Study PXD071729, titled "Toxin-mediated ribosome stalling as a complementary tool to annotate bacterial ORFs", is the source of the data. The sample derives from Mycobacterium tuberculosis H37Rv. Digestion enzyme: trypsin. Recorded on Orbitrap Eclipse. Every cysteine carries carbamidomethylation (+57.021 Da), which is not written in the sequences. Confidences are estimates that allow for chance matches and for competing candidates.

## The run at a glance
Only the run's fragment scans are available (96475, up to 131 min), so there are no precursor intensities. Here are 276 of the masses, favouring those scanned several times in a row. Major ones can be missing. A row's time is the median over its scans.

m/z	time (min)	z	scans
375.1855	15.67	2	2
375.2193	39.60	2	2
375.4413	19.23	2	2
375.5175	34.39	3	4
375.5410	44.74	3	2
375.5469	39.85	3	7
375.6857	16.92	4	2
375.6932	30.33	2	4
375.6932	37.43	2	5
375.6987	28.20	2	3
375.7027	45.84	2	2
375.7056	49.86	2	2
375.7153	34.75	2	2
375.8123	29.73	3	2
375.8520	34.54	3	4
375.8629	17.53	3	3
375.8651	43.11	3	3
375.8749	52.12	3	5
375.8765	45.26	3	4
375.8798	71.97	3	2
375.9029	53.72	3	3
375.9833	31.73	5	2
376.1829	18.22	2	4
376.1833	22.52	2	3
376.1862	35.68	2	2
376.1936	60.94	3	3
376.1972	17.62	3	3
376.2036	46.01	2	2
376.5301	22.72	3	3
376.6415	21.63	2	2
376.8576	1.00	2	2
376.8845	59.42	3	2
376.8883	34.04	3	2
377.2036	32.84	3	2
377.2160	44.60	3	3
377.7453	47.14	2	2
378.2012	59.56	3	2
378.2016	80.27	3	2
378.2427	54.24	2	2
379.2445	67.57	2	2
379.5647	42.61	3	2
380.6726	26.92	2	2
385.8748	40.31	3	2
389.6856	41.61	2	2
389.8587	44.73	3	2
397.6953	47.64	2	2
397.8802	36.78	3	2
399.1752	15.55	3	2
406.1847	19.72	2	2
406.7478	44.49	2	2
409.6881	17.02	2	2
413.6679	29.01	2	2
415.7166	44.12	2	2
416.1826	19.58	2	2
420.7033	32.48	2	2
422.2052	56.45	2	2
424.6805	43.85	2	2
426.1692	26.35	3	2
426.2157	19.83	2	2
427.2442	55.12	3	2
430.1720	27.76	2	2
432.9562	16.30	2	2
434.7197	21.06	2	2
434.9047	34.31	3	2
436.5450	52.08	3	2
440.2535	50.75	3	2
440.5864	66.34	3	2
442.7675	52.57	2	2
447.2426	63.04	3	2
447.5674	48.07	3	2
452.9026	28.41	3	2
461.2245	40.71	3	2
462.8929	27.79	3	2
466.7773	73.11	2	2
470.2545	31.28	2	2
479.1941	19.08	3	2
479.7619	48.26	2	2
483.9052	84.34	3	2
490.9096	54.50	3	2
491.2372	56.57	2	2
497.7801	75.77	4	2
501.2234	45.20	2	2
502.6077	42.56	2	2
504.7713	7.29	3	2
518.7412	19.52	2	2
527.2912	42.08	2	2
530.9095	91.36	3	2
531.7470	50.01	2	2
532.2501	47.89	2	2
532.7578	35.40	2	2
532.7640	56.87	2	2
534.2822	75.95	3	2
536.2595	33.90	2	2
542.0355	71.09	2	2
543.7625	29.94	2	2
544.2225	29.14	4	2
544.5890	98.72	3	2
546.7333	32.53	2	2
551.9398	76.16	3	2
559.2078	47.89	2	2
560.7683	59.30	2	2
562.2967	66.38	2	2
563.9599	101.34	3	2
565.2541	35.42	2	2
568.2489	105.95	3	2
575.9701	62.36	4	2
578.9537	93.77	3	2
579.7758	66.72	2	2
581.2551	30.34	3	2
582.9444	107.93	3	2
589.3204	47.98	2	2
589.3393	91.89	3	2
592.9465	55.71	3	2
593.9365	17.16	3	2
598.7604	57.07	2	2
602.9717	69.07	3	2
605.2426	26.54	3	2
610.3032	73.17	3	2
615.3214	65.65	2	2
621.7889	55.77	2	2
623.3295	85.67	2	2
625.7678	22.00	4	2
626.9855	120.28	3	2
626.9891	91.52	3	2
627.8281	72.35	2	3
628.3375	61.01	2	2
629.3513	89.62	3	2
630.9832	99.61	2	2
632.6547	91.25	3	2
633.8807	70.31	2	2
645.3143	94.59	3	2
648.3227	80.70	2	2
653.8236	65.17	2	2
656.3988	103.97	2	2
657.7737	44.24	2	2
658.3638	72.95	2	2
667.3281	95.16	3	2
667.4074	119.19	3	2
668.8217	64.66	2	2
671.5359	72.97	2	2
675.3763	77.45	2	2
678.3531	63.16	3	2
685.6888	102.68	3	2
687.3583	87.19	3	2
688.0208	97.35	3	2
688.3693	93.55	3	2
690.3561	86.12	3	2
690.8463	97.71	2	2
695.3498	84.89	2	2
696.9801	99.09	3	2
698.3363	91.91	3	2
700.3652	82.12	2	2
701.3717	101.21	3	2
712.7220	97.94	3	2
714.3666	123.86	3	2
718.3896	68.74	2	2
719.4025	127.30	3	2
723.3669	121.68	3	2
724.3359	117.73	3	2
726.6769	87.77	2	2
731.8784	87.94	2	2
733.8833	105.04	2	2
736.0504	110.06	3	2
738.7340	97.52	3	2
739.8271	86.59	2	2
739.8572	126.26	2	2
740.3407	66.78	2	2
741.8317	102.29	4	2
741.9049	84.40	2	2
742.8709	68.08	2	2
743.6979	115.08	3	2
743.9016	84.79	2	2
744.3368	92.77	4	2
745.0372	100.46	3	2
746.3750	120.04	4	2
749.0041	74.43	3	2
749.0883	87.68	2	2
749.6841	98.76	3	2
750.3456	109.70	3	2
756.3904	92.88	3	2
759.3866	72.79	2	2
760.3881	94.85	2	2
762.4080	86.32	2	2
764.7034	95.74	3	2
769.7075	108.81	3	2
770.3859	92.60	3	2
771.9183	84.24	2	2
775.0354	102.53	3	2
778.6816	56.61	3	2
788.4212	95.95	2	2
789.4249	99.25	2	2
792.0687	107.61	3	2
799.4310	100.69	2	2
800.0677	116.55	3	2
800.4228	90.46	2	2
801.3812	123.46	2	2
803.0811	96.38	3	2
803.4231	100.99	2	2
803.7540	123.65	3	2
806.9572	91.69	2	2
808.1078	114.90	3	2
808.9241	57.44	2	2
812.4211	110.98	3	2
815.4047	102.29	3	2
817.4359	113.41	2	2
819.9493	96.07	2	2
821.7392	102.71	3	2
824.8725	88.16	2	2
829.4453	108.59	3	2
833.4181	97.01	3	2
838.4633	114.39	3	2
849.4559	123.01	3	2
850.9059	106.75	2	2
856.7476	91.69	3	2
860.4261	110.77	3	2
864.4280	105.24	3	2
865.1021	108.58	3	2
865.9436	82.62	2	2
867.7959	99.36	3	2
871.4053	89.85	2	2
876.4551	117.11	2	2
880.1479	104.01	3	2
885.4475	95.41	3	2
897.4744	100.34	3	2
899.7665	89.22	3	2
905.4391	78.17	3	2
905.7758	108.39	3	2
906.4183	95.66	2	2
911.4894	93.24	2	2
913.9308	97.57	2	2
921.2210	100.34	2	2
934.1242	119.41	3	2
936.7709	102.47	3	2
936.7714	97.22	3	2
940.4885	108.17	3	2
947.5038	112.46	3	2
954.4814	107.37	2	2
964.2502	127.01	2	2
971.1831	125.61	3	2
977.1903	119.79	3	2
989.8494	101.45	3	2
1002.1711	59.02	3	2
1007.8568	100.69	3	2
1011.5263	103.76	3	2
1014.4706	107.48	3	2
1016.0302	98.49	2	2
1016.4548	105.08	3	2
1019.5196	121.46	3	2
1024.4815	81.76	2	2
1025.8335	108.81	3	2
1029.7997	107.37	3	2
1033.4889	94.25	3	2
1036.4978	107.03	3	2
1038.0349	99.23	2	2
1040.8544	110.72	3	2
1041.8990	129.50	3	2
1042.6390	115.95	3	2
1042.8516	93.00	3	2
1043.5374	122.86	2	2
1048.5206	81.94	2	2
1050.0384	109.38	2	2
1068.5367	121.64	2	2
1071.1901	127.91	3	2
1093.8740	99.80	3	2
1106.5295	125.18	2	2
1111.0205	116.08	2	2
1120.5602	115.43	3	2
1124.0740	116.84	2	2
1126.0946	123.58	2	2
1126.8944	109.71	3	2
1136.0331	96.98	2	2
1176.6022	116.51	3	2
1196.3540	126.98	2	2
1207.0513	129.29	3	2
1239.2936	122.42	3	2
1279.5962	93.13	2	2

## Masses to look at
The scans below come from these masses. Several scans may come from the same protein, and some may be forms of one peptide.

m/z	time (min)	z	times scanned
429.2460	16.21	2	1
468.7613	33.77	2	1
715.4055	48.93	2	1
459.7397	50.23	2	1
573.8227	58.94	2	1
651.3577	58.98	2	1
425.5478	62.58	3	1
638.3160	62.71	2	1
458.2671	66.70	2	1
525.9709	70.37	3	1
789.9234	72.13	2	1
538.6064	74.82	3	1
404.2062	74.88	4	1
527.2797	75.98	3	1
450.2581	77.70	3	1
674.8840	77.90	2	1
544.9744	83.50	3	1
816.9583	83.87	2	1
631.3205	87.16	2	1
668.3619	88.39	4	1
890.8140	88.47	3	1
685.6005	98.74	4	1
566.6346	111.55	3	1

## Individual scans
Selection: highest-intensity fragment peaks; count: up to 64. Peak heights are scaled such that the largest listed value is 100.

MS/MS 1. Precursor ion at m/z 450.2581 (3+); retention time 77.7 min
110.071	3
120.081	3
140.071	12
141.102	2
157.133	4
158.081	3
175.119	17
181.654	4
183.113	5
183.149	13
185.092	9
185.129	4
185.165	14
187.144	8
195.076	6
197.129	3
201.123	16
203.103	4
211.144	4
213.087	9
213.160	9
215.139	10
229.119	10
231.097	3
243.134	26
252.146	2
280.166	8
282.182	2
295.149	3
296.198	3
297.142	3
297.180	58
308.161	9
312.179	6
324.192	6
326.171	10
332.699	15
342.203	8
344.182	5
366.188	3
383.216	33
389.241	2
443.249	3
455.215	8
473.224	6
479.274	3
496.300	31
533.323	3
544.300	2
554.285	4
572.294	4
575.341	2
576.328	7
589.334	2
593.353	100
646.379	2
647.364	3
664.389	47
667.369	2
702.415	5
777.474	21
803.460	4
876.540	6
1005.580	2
Assigned peaks: 175.12 is y1 +R | 312.18 is y2 +H | 383.22 is y3 +A | 496.30 is y4 +L | 593.35 is y5 +P | 297.18 is y5^2 | 664.39 is y6 +A | 332.70 is y6^2 | 777.47 is y7 +I | 389.24 is y7^2 | 876.54 is y8 +V | 1005.58 is y9 +E | 231.10 is b2 +ET | 344.18 is b3 +L | 473.22 is b4 +E | 572.29 is b5 +V | 295.15 is y2-NH3 | 366.19 is y3-NH3 | 479.27 is y4-NH3 | 576.33 is y5-NH3 | 647.36 is y6-NH3 | 213.09 is b2-H2O | 326.17 is b3-H2O | 455.22 is b4-H2O | 554.29 is b5-H2O | 667.37 is b6-H2O | 203.10 is a2 | 544.30 is a5 | 157.13 is internal IA-CO | 183.15 is internal PL-CO | 185.13 is internal IA | 185.17 is internal VI-CO | 187.14 is internal TL-CO | 197.13 is internal TL-H2O | 201.12 is internal EV-CO | 211.14 is internal PL | 213.16 is internal VI | 215.14 is internal TL | 229.12 is internal EV | 243.13 is internal LE | 282.18 is internal IAP | 324.19 is internal LEV-H2O | 342.20 is internal LEV | 443.25 is internal TLEV | 110.07 is immonium H
Peptide candidates: {"ETLEVIAPLAHR": "99%"}
Source protein: Bifunctional (p)ppGpp synthase/hydrolase RelA (relA, P9WHG9)

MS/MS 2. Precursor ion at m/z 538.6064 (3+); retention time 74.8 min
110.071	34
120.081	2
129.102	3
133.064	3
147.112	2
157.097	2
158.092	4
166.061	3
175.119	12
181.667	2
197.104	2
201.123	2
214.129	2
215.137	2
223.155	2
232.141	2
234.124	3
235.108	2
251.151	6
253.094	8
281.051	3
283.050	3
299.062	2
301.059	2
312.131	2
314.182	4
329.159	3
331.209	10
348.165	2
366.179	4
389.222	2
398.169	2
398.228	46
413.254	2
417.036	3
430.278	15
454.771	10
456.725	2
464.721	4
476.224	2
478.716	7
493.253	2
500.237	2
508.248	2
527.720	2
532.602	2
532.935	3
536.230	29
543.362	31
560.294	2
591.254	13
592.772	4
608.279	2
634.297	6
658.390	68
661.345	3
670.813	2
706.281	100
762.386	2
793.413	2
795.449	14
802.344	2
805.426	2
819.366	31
Assigned peaks: 175.12 is y1 +R | 331.21 is y3 +GV | 430.28 is y4 +V | 543.36 is y5 +L | 658.39 is y6 +D | 795.45 is y7 +H | 398.23 is y7^2 | 454.77 is y8^2 +I | 214.13 is b2 +GR | 329.16 is b3 +D | 476.22 is b4 +F | 591.25 is b5 +D | 706.28 is b6 +D | 819.37 is b7 +I | 478.72 is b8^2 +H | 536.23 is b9^2 +D | 592.77 is b10^2 +L | 670.81 is b12^2 +VG | 158.09 is y1-NH3 | 314.18 is y3-NH3 | 413.25 is y4-NH3 | 389.22 is y7-H2O^2 | 197.10 is b2-NH3 | 312.13 is b3-NH3 | 802.34 is b7-NH3 | 527.72 is b9-NH3^2 | 532.60 is prec-H2O^3 | 532.94 is prec-NH3^3 | 129.10 is internal VG-CO | 157.10 is internal VG | 223.16 is internal IH-CO | 251.15 is internal IH | 253.09 is internal HD | 366.18 is internal DIH | 110.07 is immonium H | 120.08 is immonium F
Peptide candidates: {"GRDFDDIHDLVGVR": "99%"}
Source protein: Bifunctional (p)ppGpp synthase/hydrolase RelA (relA, P9WHG9)

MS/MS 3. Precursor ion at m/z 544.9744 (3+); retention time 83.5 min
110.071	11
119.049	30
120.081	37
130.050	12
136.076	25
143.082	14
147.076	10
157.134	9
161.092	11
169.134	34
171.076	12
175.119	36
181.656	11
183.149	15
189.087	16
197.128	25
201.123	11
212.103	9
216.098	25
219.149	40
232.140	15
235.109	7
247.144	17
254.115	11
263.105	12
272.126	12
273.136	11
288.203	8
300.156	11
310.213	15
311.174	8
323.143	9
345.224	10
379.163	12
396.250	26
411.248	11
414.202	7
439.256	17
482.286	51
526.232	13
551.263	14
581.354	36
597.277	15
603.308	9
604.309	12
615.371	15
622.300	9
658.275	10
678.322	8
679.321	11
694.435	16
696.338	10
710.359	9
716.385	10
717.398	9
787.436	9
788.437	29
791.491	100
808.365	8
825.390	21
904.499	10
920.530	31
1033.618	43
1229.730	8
Assigned peaks: 175.12 is y1 +R | 411.25 is y3 +VH | 482.29 is y4 +A | 581.35 is y5 +V | 694.44 is y6 +L | 791.49 is y7 +P | 396.25 is y7^2 | 920.53 is y8 +E | 1033.62 is y9 +L | 1229.73 is y11 +PV | 615.37 is y11^2 | 189.09 is b2 +ST | 171.08 is b2-H2O | 272.13 is b3-H2O | 825.39 is b8-NH3 | 161.09 is a2 | 169.13 is internal PV-CO | 197.13 is internal PV | 212.10 is internal NP | 216.10 is internal TN | 310.21 is internal PVL | 311.17 is internal NPV | 414.20 is internal TTNP | 439.26 is internal PVLE | 110.07 is immonium H
Peptide candidates: {"STTNPVLEPLVAVHR": "99%"}
Source protein: Bifunctional (p)ppGpp synthase/hydrolase RelA (relA, P9WHG9)

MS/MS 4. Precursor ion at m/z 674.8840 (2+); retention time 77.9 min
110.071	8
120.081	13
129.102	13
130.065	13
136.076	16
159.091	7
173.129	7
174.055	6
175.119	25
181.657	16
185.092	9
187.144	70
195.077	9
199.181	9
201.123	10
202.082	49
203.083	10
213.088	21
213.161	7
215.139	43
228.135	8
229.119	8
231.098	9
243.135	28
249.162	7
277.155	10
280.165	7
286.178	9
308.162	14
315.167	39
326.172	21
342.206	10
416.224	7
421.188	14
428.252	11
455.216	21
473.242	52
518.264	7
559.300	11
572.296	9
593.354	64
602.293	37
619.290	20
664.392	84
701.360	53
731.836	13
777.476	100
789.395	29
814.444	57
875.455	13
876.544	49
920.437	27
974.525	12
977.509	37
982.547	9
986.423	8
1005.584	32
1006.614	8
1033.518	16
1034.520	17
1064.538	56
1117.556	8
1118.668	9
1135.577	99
The same neutral mass as scan 1, at another charge and at about the same time. Shared peaks include that scan's b2, b5, y1, y5, y6, y7, y8 and y9.
Assigned peaks: 175.12 is y1 +R | 593.35 is y5 | 664.39 is y6 +A | 777.48 is y7 +I | 876.54 is y8 +V | 1005.58 is y9 +E | 1118.67 is y10 +L | 231.10 is b2 +ET | 572.30 is b5 +LEV | 213.09 is b2-H2O | 326.17 is b3-H2O | 455.22 is b4-H2O | 342.21 is internal LEV | 110.07 is immonium H
Peptide candidates: {"ETLEVIAPLAHR": "99%"}
Source protein: Bifunctional (p)ppGpp synthase/hydrolase RelA (relA, P9WHG9)
Apparently also in the isolation window: SNILMLGPTGCGK [z=2] - 202.08 is b2 | 315.17 is b3 | 421.19 is y4 | 428.25 is b4 | 619.29 is y6 | 789.40 is y8 | 920.44 is y9 | 1033.52 is y10

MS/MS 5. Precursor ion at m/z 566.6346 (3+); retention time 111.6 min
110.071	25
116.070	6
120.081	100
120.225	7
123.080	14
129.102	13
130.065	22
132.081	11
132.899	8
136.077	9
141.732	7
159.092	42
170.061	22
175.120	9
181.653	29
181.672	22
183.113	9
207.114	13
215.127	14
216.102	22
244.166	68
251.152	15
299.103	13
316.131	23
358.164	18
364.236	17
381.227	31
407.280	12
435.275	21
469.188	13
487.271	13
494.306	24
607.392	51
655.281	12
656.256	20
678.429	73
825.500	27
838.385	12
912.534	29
Assigned peaks: 244.17 is y2 +PK | 381.23 is y3 +H | 494.31 is y4 +L | 607.39 is y5 +I | 678.43 is y6 +A | 825.50 is y7 +F | 912.53 is y8 +S | 316.13 is b2 +WE | 129.10 is y1-H2O | 655.28 is b5-H2O | 251.15 is internal LH | 358.16 is internal LED | 364.24 is internal ILH | 435.28 is internal AILH | 110.07 is immonium H | 120.08 is immonium F | 159.09 is immonium W
Peptide candidates: {"WELEDLSFAILHPK": "99%"}
Source protein: Bifunctional (p)ppGpp synthase/hydrolase RelA (relA, P9WHG9)

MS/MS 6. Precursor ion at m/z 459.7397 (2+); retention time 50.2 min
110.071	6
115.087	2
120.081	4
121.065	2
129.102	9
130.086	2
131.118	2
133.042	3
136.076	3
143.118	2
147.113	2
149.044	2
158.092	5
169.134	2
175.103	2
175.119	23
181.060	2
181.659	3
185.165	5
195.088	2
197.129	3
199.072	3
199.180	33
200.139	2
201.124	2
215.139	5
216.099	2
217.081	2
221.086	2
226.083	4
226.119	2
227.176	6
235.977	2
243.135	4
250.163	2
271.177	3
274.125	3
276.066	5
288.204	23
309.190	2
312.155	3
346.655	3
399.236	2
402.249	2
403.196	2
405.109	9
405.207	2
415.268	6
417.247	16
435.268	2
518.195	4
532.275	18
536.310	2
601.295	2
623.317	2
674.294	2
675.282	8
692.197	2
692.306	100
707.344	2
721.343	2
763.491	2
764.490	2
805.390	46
Assigned peaks: 175.12 is y1 +R | 288.20 is y2 +I | 417.25 is y3 +E | 532.28 is y4 +D | 692.31 is y5 +C | 346.66 is y5^2 | 805.39 is y6 +L | 403.20 is y6^2 | 227.18 is b2 +IL | 158.09 is y1-NH3 | 271.18 is y2-NH3 | 399.24 is y3-H2O | 674.29 is y5-H2O | 675.28 is y5-NH3 | 199.18 is a2 | 215.14 is internal EI-CO | 243.14 is internal EI | 274.13 is internal LC | 276.07 is internal CD | 405.11 is internal CDE | 518.20 is internal LCDE | 133.04 is immonium C(cam)
Peptide candidates: {"ILCDEIR": "99%"}
Source protein: Bifunctional (p)ppGpp synthase/hydrolase RelA (relA, P9WHG9)

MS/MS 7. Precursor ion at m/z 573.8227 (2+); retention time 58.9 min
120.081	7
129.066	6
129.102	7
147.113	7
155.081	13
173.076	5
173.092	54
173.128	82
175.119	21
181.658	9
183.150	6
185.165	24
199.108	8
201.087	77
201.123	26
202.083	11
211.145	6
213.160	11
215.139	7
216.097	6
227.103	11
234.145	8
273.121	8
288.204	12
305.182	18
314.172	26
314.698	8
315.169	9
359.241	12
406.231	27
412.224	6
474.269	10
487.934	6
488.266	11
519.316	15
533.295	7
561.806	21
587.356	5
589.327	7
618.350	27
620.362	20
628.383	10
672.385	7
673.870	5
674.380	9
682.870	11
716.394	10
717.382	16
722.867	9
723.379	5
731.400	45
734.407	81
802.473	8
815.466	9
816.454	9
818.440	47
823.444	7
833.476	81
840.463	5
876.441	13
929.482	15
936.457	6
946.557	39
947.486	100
Assigned peaks: 147.11 is y1 +K | 234.15 is y2 +S | 305.18 is y3 +A | 406.23 is y4 +T | 519.32 is y5 +L | 620.36 is y6 +T | 734.41 is y7 +N | 833.48 is y8 +V | 946.56 is y9 +I | 201.09 is b2 +AE | 314.17 is b3 +I | 129.10 is y1-H2O | 716.39 is y7-H2O | 717.38 is y7-NH3 | 815.47 is y8-H2O | 816.45 is y8-NH3 | 173.09 is a2 | 185.17 is internal IV-CO | 213.16 is internal IV | 215.14 is internal TL | 216.10 is internal NT | 315.17 is internal VNT
Peptide candidates: {"AEIVNTLTASK": "99%"}
Source protein: Bifunctional (p)ppGpp synthase/hydrolase RelA (relA, P9WHG9)

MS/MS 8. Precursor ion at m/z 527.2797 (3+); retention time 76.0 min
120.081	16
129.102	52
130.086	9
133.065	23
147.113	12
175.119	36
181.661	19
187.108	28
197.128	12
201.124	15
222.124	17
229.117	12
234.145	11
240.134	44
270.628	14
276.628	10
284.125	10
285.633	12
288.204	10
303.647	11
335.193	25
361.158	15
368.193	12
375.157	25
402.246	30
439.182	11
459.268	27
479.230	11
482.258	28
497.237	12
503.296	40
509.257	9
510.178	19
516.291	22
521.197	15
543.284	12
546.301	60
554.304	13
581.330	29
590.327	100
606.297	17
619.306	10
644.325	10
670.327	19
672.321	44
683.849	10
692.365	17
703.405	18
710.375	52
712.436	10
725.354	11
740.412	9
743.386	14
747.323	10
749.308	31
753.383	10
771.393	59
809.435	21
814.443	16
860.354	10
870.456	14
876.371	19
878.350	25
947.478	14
Assigned peaks: 147.11 is y1 +K | 234.15 is y2 +S | 335.19 is y3 +T | 482.26 is y4 +F | 581.33 is y5 +V | 710.38 is y6 +E | 809.44 is y7 +V | 543.28 is b5 | 672.32 is b6 +E | 771.39 is b7 +V | 870.46 is b8 +V | 129.10 is y1-H2O | 130.09 is y1-NH3 | 692.37 is y6-H2O | 753.38 is b7-H2O | 644.33 is a6 | 120.08 is immonium F
Peptide candidates: {"KLEN[Deamidated]GEVVEVFTSK": "95%"}
Source protein: Bifunctional (p)ppGpp synthase/hydrolase RelA (relA, P9WHG9)

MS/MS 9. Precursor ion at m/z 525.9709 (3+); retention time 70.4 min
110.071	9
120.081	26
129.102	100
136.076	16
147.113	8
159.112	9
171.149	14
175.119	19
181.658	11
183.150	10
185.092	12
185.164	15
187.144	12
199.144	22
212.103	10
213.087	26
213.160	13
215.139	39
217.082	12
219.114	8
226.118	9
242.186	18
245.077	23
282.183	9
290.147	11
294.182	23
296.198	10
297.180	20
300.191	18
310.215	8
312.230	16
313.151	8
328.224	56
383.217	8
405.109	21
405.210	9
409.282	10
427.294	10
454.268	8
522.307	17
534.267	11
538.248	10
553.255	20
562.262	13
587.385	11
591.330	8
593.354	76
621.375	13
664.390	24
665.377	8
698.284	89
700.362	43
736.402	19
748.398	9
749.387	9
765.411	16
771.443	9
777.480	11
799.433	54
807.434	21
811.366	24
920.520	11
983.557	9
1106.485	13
Compared with scan 4, this peptide measures about 227.14 Da heavier. The peaks in common include scan 4's y1, y5, y6 and y7. Moved by the same mass: scan 4's b5 to 799.43 (b7 here).
Assigned peaks: 175.12 is y1 +R | 383.22 is y3 +AH | 593.35 is y5 +PL | 297.18 is y5^2 | 664.39 is y6 +A | 777.48 is y7 +I | 700.36 is b6 | 799.43 is b7 +V | 983.56 is b9 +IA | 771.44 is a7 | 282.18 is internal IAP | 110.07 is immonium H
Peptide candidates: {"ARETLEVIAPLAHR": "90%"}
Source protein: Bifunctional (p)ppGpp synthase/hydrolase RelA (relA, P9WHG9)

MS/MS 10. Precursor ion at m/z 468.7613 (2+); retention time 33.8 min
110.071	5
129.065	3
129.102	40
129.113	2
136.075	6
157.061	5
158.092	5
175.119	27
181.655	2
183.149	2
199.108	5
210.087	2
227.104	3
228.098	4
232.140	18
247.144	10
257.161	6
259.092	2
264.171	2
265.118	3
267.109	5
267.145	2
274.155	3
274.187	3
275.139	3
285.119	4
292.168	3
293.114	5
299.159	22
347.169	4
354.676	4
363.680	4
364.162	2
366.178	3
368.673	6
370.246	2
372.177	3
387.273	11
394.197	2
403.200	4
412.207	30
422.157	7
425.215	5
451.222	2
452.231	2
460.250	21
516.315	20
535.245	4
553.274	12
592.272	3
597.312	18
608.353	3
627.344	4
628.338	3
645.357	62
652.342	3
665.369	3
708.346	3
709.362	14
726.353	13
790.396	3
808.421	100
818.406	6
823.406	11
Assigned peaks: 175.12 is y1 +R | 274.19 is y2 +V | 387.27 is y3 +I | 516.32 is y4 +E | 645.36 is y5 +E | 808.42 is y6 +Y | 292.17 is b2 +KY | 158.09 is y1-NH3 | 257.16 is y2-NH3 | 370.25 is y3-NH3 | 627.34 is y5-H2O | 274.16 is b2-H2O | 275.14 is b2-NH3 | 403.20 is b3-H2O | 264.17 is a2 | 460.25 is prec-NH3^2 | 259.09 is internal EE | 265.12 is internal YE-CO | 293.11 is internal YE | 372.18 is internal EEI | 422.16 is internal YEE | 129.11 is immonium R | 136.08 is immonium Y
Peptide candidates: {"KYEEIVR": "99%"}
Source protein: Bifunctional (p)ppGpp synthase/hydrolase RelA (relA, P9WHG9)
Apparently also in the isolation window: IPEHLDGR [z=2] - 232.14 is y2 | 347.17 is y3 | 597.31 is y5 | 726.35 is y6 | 823.41 is y7

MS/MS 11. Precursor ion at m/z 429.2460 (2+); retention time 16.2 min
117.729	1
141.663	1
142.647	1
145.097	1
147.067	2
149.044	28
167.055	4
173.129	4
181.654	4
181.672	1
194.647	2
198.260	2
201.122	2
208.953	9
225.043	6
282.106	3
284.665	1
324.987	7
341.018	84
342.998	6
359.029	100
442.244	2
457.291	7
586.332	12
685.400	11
Assigned peaks: 457.29 is y4 | 586.33 is y5 +E | 685.40 is y6 +V | 284.67 is y5-H2O^2 | 145.10 is a2
Peptide candidates: {"ATVEGRPK": "90%"}
Source protein: Bifunctional (p)ppGpp synthase/hydrolase RelA (relA, P9WHG9)

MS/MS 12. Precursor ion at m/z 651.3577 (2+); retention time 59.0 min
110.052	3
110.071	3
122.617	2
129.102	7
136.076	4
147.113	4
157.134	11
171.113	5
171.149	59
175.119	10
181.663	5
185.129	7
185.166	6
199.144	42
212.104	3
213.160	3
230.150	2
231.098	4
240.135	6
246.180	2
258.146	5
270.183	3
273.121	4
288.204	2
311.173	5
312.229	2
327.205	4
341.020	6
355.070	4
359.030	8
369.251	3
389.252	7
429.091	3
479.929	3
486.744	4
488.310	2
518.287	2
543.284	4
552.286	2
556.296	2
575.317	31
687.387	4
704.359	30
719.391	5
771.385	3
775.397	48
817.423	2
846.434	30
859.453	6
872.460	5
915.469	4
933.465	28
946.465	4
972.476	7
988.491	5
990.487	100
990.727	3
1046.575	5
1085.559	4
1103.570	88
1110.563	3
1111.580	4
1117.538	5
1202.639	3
Assigned peaks: 175.12 is y1 +R | 288.20 is y2 +I | 389.25 is y3 +T | 575.32 is y5 +GE | 704.36 is y6 +E | 775.40 is y7 +A | 846.43 is y8 +A | 933.47 is y9 +S | 990.49 is y10 +G | 1103.57 is y11 +L | 552.29 is y11^2 | 1202.64 is y12 +V | 199.14 is b2 +VV | 312.23 is b3 +L | 369.25 is b4 +G | 972.48 is y10-H2O | 486.74 is y10-H2O^2 | 1085.56 is y11-H2O | 543.28 is y11-H2O^2 | 171.15 is a2 | 171.11 is internal LG | 185.17 is internal VL-CO | 213.16 is internal VL | 231.10 is internal ET | 240.14 is internal LGS-H2O | 258.15 is internal LGS | 270.18 is internal VLG
Peptide candidates: {"VVLGSAAEGETIR": "99%"}
Source protein: Bifunctional (p)ppGpp synthase/hydrolase RelA (relA, P9WHG9)

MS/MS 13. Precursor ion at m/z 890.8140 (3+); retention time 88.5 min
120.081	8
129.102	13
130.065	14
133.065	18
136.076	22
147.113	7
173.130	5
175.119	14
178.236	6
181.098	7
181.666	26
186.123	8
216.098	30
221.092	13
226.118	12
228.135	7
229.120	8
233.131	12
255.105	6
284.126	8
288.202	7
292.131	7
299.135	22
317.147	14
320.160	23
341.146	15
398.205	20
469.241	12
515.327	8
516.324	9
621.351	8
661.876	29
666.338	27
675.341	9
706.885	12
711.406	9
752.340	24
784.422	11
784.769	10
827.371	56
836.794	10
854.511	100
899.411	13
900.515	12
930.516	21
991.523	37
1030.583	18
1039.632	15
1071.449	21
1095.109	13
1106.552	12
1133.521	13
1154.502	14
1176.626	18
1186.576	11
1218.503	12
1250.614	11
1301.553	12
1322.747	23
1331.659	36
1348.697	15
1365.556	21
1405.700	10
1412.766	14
Assigned peaks: 175.12 is y1 +R | 288.20 is y2 +I | 515.33 is y4 +VQ | 854.51 is y7 +PLE | 1039.63 is y9 +GK | 1322.75 is y12 +GPE | 661.88 is y12^2 | 711.41 is y13^2 +V | 930.52 is y17^2 | 1030.58 is y19^2 +SL | 221.09 is b2 +YG | 320.16 is b3 +V | 1348.70 is b12 | 1405.70 is b13 +G | 1133.52 is b10-NH3 | 1331.66 is b12-NH3 | 666.34 is b12-NH3^2 | 284.13 is internal GPE | 341.15 is internal GPEG | 136.08 is immonium Y
Peptide candidates: {"YGVYQSLHTTVVGPEGKPLEVQIR": "99%"}
Source protein: Bifunctional (p)ppGpp synthase/hydrolase RelA (relA, P9WHG9)

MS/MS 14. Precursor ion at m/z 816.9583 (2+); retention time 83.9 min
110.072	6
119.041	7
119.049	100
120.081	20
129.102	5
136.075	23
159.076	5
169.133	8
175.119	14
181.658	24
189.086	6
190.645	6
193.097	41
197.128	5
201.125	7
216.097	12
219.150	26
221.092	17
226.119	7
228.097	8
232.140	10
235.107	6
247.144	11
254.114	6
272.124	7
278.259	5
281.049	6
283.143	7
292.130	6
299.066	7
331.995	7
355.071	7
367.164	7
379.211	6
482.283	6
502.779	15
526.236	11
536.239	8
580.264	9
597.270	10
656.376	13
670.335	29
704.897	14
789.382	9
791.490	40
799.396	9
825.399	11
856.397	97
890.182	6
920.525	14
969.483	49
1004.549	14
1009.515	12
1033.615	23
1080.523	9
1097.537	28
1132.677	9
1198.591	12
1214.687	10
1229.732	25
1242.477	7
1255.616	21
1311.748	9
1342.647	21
Same neutral mass as scan 3, at another charge and at about the same time. The peaks in common include that scan's b2, y1, y4, y7, y8, y9 and y11.
Assigned peaks: 175.12 is y1 +R | 482.28 is y4 +AVH | 791.49 is y7 +PLV | 920.53 is y8 +E | 1033.62 is y9 +L | 1132.68 is y10 +V | 1229.73 is y11 +P | 189.09 is b2 +ST | 272.12 is b3-H2O | 825.40 is b8-NH3 | 110.07 is immonium H
Peptide candidates: {"STTNPVLEPLVAVHR": "99%"}
Source protein: Bifunctional (p)ppGpp synthase/hydrolase RelA (relA, P9WHG9)
Apparently also in the isolation window: GYASGTQLGEGSFFGR [z=2] - 221.09 is b2 | 232.14 is y2 | 292.13 is b3 | 379.21 is y3 | 856.40 is y8 | 969.48 is y9 | 1097.54 is y10 | 1198.59 is y11

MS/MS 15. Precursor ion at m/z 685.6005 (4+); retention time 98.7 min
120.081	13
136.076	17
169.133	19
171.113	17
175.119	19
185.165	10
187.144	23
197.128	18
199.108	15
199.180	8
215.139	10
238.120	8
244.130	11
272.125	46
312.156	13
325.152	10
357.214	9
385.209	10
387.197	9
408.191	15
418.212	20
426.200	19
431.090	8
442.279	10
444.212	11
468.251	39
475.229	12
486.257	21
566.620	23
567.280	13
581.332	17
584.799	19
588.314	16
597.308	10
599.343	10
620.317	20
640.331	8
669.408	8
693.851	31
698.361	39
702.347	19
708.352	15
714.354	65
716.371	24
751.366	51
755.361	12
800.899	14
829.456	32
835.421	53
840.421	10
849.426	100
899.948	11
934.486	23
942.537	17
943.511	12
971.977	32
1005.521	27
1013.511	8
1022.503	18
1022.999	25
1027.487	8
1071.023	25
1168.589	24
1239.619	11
Assigned peaks: 175.12 is y1 +R | 597.31 is y5 | 698.36 is y6 +T | 835.42 is y7 +H | 418.21 is y7^2 | 934.49 is y8 +V | 1005.52 is y9 +A | 1168.59 is y10 +Y | 584.80 is y10^2 | 1239.62 is y11 +A | 620.32 is y11^2 | 693.85 is y12^2 +F | 751.37 is y13^2 +D | 800.90 is y14^2 +V | 849.43 is y15^2 +P | 566.62 is y15^3 | 899.95 is y16^2 +T | 971.98 is y18^2 +GS | 1022.50 is y19^2 +T | 1071.02 is y20^2 +P | 714.35 is y20^3 | 272.13 is b3 +GDV | 385.21 is b4 +I | 486.26 is b5 +T | 599.34 is b6 +L | 840.42 is y15-H2O^2 | 468.25 is b5-H2O | 581.33 is b6-H2O | 244.13 is a3 | 357.21 is a4 | 169.13 is internal PV-CO | 171.11 is internal AV | 187.14 is internal IT-CO | 197.13 is internal PV | 199.11 is internal PT | 215.14 is internal IT | 312.16 is internal PVD | 444.21 is internal PTGST | 120.08 is immonium F | 136.08 is immonium Y | 1023.00 is y19^2 M+1
Peptide candidates: {"GDVITLPTGSTPVDFAYAVHTEVGHR": "99%"}
Source protein: Bifunctional (p)ppGpp synthase/hydrolase RelA (relA, P9WHG9)

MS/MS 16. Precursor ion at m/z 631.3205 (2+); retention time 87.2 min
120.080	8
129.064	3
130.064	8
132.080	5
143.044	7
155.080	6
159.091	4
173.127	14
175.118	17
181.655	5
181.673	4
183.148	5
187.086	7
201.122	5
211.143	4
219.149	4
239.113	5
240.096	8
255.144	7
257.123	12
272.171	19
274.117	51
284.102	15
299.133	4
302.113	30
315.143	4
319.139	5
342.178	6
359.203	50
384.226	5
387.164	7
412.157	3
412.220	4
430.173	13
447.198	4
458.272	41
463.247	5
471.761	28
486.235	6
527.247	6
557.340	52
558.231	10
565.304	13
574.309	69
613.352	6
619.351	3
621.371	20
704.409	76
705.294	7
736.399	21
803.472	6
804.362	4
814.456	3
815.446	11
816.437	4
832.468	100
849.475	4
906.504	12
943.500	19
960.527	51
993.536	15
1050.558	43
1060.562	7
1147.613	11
Assigned peaks: 175.12 is y1 +R | 272.17 is y2 +P | 359.20 is y3 +S | 458.27 is y4 +V | 557.34 is y5 +V | 704.41 is y6 +F | 832.47 is y7 +Q | 960.53 is y8 +Q | 302.11 is b2 +DW | 430.17 is b3 +Q | 558.23 is b4 +Q | 705.29 is b5 +F | 804.36 is b6 +V | 255.14 is y2-NH3 | 342.18 is y3-NH3 | 814.46 is y7-H2O | 815.45 is y7-NH3 | 943.50 is y8-NH3 | 471.76 is y8-H2O^2 | 284.10 is b2-H2O | 412.16 is b3-H2O | 274.12 is a2 | 257.12 is internal QQ | 315.14 is internal WQ | 120.08 is immonium F | 159.09 is immonium W
Peptide candidates: {"DWQQFVVSPR": "99%"}
Source protein: Bifunctional (p)ppGpp synthase/hydrolase RelA (relA, P9WHG9)
Apparently also in the isolation window: IPGSGIDYGLLR [z=2] - 211.14 is b2 | 412.22 is b5 | 621.37 is y5 | 736.40 is y6 | 906.50 is y8 | 993.54 is y9 | 1050.56 is y10 | 1147.61 is y11

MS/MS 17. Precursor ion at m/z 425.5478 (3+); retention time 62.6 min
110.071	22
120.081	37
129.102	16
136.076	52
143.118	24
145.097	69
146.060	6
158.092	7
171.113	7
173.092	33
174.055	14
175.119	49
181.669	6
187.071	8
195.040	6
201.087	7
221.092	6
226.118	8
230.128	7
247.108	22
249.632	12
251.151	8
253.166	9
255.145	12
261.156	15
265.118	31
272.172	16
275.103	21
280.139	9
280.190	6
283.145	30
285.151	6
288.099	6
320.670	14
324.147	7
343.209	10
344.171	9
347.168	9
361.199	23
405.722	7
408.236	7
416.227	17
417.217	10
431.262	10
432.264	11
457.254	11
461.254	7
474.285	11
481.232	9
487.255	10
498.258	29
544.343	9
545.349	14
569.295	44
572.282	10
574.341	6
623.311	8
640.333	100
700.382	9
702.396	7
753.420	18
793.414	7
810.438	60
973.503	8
Assigned peaks: 175.12 is y1 +R | 361.20 is y2 +W | 498.26 is y3 +H | 249.63 is y3^2 | 569.30 is y4 +A | 285.15 is y4^2 | 640.33 is y5 +A | 320.67 is y5^2 | 753.42 is y6 +I | 810.44 is y7 +G | 405.72 is y7^2 | 973.50 is y8 +Y | 487.26 is y8^2 | 173.09 is b2 +TA | 158.09 is y1-NH3 | 344.17 is y2-NH3 | 481.23 is y3-NH3 | 623.31 is y5-NH3 | 793.41 is y7-NH3 | 145.10 is a2 | 143.12 is internal GI-CO | 171.11 is internal GI | 201.09 is internal AE | 221.09 is internal YG | 280.14 is internal AAH | 324.15 is internal HW | 110.07 is immonium H | 136.08 is immonium Y
Peptide candidates: {"TAEYGIAAHWR": "99%"}
Source protein: Bifunctional (p)ppGpp synthase/hydrolase RelA (relA, P9WHG9)

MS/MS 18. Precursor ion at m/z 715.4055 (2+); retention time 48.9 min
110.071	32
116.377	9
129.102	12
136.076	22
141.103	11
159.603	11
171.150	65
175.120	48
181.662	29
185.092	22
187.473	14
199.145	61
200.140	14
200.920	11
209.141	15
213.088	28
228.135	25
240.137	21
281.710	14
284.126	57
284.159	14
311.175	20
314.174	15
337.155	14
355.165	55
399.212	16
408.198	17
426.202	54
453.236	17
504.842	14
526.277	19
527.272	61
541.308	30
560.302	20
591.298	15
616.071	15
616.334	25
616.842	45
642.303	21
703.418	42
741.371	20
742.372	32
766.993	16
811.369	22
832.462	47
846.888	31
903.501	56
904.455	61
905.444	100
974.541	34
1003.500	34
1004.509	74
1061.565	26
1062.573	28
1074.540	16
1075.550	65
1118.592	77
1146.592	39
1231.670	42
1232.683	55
Against scan 12, the neutral mass is about 128.10 Da heavier. Shared peaks include that scan's b2. Shifted by that mass: that scan's y5 to 703.42 (y6 here), y6 to 832.46 (y7 here), y7 to 903.50 (y8 here), y8 to 974.54 (y9 here), y9 to 1061.57 (y10 here).
Assigned peaks: 703.42 is y6 | 832.46 is y7 +E | 903.50 is y8 +A | 974.54 is y9 +A | 1061.57 is y10 +S | 1118.59 is y11 +G | 1231.67 is y12 +L | 616.33 is y12^2 | 199.15 is b2 +VV | 129.10 is y1-H2O | 171.15 is a2 | 1062.57 is y10 M+1 | 1232.68 is y12 M+1
Peptide candidates: {"VVLGSAAEGETIRK": "99%"}
Source protein: Bifunctional (p)ppGpp synthase/hydrolase RelA (relA, P9WHG9)
Apparently also in the isolation window: DPAAAVYVDAGHSR [z=2] - 175.12 is y1 | 213.09 is b2 | 284.13 is b3 | 355.17 is b4 | 399.21 is y3 | 426.20 is b5 | 527.27 is y5 | 642.30 is y6 | 741.37 is y7 | 1003.50 is y9 | 1074.54 is y10

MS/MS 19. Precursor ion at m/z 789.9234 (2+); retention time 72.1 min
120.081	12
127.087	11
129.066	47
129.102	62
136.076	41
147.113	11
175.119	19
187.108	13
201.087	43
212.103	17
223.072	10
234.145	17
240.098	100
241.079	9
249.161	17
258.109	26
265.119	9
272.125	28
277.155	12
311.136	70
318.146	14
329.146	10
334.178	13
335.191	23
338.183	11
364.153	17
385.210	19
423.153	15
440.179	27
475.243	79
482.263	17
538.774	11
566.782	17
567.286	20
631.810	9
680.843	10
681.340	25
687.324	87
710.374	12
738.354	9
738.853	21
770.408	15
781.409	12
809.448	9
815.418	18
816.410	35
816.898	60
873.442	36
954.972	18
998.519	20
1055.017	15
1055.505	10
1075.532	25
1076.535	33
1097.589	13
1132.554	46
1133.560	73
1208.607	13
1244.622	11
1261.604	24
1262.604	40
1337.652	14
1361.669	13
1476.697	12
Relative to scan 8, this peptide measures about 0.99 Da lighter. Recurring here: scan 8's y1, y2, y3, y4, y6 and y7. Moved by the same mass: that scan's b7 to 770.41.
Assigned peaks: 147.11 is y1 +K | 234.15 is y2 +S | 335.19 is y3 +T | 482.26 is y4 +F | 710.37 is y6 +EV | 809.45 is y7 +V | 1208.61 is y11 | 1337.65 is y12 +E | 770.41 is b7 | 998.52 is b9 +VE | 1097.59 is b10 +V | 129.10 is y1-H2O | 781.41 is prec-NH3^2 | 120.08 is immonium F
Peptide candidates: {"KLENGEVVEVFTSK": "90%"}
Source protein: Bifunctional (p)ppGpp synthase/hydrolase RelA (relA, P9WHG9)

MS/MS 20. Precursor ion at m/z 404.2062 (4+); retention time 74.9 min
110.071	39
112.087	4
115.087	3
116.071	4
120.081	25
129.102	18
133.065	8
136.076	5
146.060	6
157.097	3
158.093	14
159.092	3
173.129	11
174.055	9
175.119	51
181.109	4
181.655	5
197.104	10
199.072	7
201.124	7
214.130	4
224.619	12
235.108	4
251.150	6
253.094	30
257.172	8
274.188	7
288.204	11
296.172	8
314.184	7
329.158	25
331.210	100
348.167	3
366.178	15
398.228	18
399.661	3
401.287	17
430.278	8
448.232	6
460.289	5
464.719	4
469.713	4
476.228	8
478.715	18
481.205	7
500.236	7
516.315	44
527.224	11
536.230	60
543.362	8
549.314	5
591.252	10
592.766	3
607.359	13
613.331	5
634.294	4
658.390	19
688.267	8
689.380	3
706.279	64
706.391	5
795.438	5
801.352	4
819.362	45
Same neutral mass as scan 2, in a different charge state and at about the same time. Shared peaks include scan 2's b9^2, b10^2, y1, y3, y4, y5, y6 and y7^2.
Assigned peaks: 175.12 is y1 +R | 274.19 is y2 +V | 331.21 is y3 +G | 430.28 is y4 +V | 543.36 is y5 +L | 658.39 is y6 +D | 398.23 is y7^2 +H | 214.13 is b2 +GR | 329.16 is b3 +D | 476.23 is b4 +F | 591.25 is b5 +D | 706.28 is b6 +D | 819.36 is b7 +I | 478.72 is b8^2 +H | 536.23 is b9^2 +D | 592.77 is b10^2 +L | 158.09 is y1-NH3 | 314.18 is y3-NH3 | 197.10 is b2-NH3 | 688.27 is b6-H2O | 801.35 is b7-H2O | 469.71 is b8-H2O^2 | 527.22 is b9-H2O^2 | 448.23 is a4 | 129.10 is internal VG-CO | 157.10 is internal VG | 251.15 is internal IH | 253.09 is internal HD | 366.18 is internal DIH | 481.21 is internal DDIH | 110.07 is immonium H | 112.09 is immonium R-NH3 | 120.08 is immonium F
Peptide candidates: {"GRDFDDIHDLVGVR": "99%"}
Source protein: Bifunctional (p)ppGpp synthase/hydrolase RelA (relA, P9WHG9)

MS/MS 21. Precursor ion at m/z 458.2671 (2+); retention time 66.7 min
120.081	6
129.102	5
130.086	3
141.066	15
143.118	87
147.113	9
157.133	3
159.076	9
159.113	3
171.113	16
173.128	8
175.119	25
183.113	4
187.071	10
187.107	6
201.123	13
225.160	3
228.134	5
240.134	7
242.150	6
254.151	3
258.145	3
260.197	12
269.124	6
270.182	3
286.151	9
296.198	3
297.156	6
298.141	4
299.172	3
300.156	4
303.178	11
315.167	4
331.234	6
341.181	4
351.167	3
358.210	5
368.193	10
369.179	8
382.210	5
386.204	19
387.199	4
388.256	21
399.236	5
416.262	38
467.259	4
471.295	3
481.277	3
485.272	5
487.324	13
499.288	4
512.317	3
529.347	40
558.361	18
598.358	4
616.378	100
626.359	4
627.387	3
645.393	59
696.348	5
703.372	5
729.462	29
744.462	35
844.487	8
Assigned peaks: 175.12 is y1 +R | 303.18 is y2 +Q | 416.26 is y3 +L | 529.35 is y4 +I | 616.38 is y5 +S | 729.46 is y6 +L | 844.49 is y7 +D | 187.07 is b2 +AD | 300.16 is b3 +L | 286.15 is y2-NH3 | 399.24 is y3-NH3 | 512.32 is y4-NH3 | 369.18 is b4-H2O | 159.08 is a2
Peptide candidates: {"ADLSILQR": "99%"}
Source protein: Bifunctional (p)ppGpp synthase/hydrolase RelA (relA, P9WHG9)
Apparently also in the isolation window: GIVSAVGAIK [z=2] - 147.11 is y1 | 171.11 is b2 | 260.20 is y2 | 270.18 is b3 | 331.23 is y3 | 388.26 is y4 | 487.32 is y5 | 558.36 is y6 | 645.39 is y7 | 744.46 is y8

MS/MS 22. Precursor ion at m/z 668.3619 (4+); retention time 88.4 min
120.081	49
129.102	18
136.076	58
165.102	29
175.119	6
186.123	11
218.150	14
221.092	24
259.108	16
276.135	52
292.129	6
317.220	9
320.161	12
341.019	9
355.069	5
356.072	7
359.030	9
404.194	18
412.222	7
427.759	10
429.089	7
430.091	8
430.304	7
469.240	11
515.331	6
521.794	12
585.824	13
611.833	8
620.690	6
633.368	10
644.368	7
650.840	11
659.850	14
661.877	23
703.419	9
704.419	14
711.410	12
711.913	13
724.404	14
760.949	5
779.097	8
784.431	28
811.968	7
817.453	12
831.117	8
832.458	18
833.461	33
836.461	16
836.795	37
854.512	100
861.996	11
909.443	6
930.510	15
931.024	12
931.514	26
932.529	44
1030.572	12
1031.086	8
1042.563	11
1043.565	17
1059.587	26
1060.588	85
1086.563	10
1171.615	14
Same neutral mass as scan 13, in a different charge state and at about the same time. Shared peaks include that scan's b3, y1, y4, y7, y12^2, y13^2, y17^2 and y19^2.
Assigned peaks: 175.12 is y1 +R | 515.33 is y4 +VQI | 644.37 is y5 +E | 854.51 is y7 +PL | 427.76 is y7^2 | 633.37 is y11^2 | 661.88 is y12^2 +G | 711.41 is y13^2 +V | 760.95 is y14^2 +V | 862.00 is y16^2 +TT | 930.51 is y17^2 +H | 620.69 is y17^3 | 1030.57 is y19^2 +SL | 784.43 is y21^3 +YQ | 817.45 is y22^3 +V | 836.46 is y23^3 +G | 221.09 is b2 +YG | 320.16 is b3 +V | 412.22 is internal PEGK | 136.08 is immonium Y | 711.91 is y13^2 M+1 | 836.80 is y23^3 M+1
Peptide candidates: {"YGVYQSLHTTVVGPEGKPLEVQIR": "99%"}
Source protein: Bifunctional (p)ppGpp synthase/hydrolase RelA (relA, P9WHG9)

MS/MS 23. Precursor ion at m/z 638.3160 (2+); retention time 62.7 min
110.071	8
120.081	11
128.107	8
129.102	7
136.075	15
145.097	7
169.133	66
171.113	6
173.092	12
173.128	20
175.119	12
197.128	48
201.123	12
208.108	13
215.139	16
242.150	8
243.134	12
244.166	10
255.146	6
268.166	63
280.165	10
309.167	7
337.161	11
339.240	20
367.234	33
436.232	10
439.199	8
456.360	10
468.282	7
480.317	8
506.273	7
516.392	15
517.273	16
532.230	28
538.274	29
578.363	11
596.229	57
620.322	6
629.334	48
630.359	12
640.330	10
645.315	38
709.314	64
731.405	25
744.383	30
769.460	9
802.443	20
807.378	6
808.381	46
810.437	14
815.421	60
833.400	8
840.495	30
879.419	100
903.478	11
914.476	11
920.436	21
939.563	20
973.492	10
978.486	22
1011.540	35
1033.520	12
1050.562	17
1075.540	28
Assigned peaks: 175.12 is y1 +R | 640.33 is y5 | 810.44 is y7 +GI | 973.49 is y8 +Y | 173.09 is b2 +TA | 145.10 is a2 | 110.07 is immonium H | 136.08 is immonium Y
Peptide candidates: {"TAEYGIAAHWR as its M+1 isotope": "40%"}
Source protein: Bifunctional (p)ppGpp synthase/hydrolase RelA (relA, P9WHG9), if the peptide is right

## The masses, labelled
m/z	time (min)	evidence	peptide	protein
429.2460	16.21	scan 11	ATVEGRPK	relA
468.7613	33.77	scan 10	KYEEIVR	relA
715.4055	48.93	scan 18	VVLGSAAEGETIRK	relA
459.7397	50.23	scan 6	ILCDEIR	relA
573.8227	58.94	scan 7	AEIVNTLTASK	relA
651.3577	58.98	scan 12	VVLGSAAEGETIR	relA
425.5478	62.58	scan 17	TAEYGIAAHWR	relA
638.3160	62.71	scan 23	TAEYGIAAHWR as its M+1 isotope (only a guess)	relA, if the peptide is right
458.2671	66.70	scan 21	ADLSILQR	relA
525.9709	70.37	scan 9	ARETLEVIAPLAHR	relA
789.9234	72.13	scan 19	KLENGEVVEVFTSK	relA
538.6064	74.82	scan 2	GRDFDDIHDLVGVR	relA
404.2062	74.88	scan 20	GRDFDDIHDLVGVR	relA
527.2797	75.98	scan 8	KLEN[Deamidated]GEVVEVFTSK	relA
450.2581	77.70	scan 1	ETLEVIAPLAHR	relA
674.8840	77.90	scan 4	ETLEVIAPLAHR	relA
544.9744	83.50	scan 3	STTNPVLEPLVAVHR	relA
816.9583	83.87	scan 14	STTNPVLEPLVAVHR	relA
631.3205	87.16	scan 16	DWQQFVVSPR	relA
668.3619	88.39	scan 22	YGVYQSLHTTVVGPEGKPLEVQIR	relA
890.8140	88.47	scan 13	YGVYQSLHTTVVGPEGKPLEVQIR	relA
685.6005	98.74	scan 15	GDVITLPTGSTPVDFAYAVHTEVGHR	relA
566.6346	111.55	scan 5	WELEDLSFAILHPK	relA

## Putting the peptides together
- Scans 1, 2, 3, 4, 5, 6, 7, 8, 9, 10, 11, 12, 13, 14, 15, 16, 17, 18, 19, 20, 21 and 22: 17 peptides of Bifunctional (p)ppGpp synthase/hydrolase RelA (relA, P9WHG9). These scans cover residues 6-20, 26-33, 114-127, 165-178, 186-206, 224-234, 237-244, 257-277, 306-329, 336-346, 407-432, 448-461 and 470-479 of its 738 residues. Scan 23 may belong here too.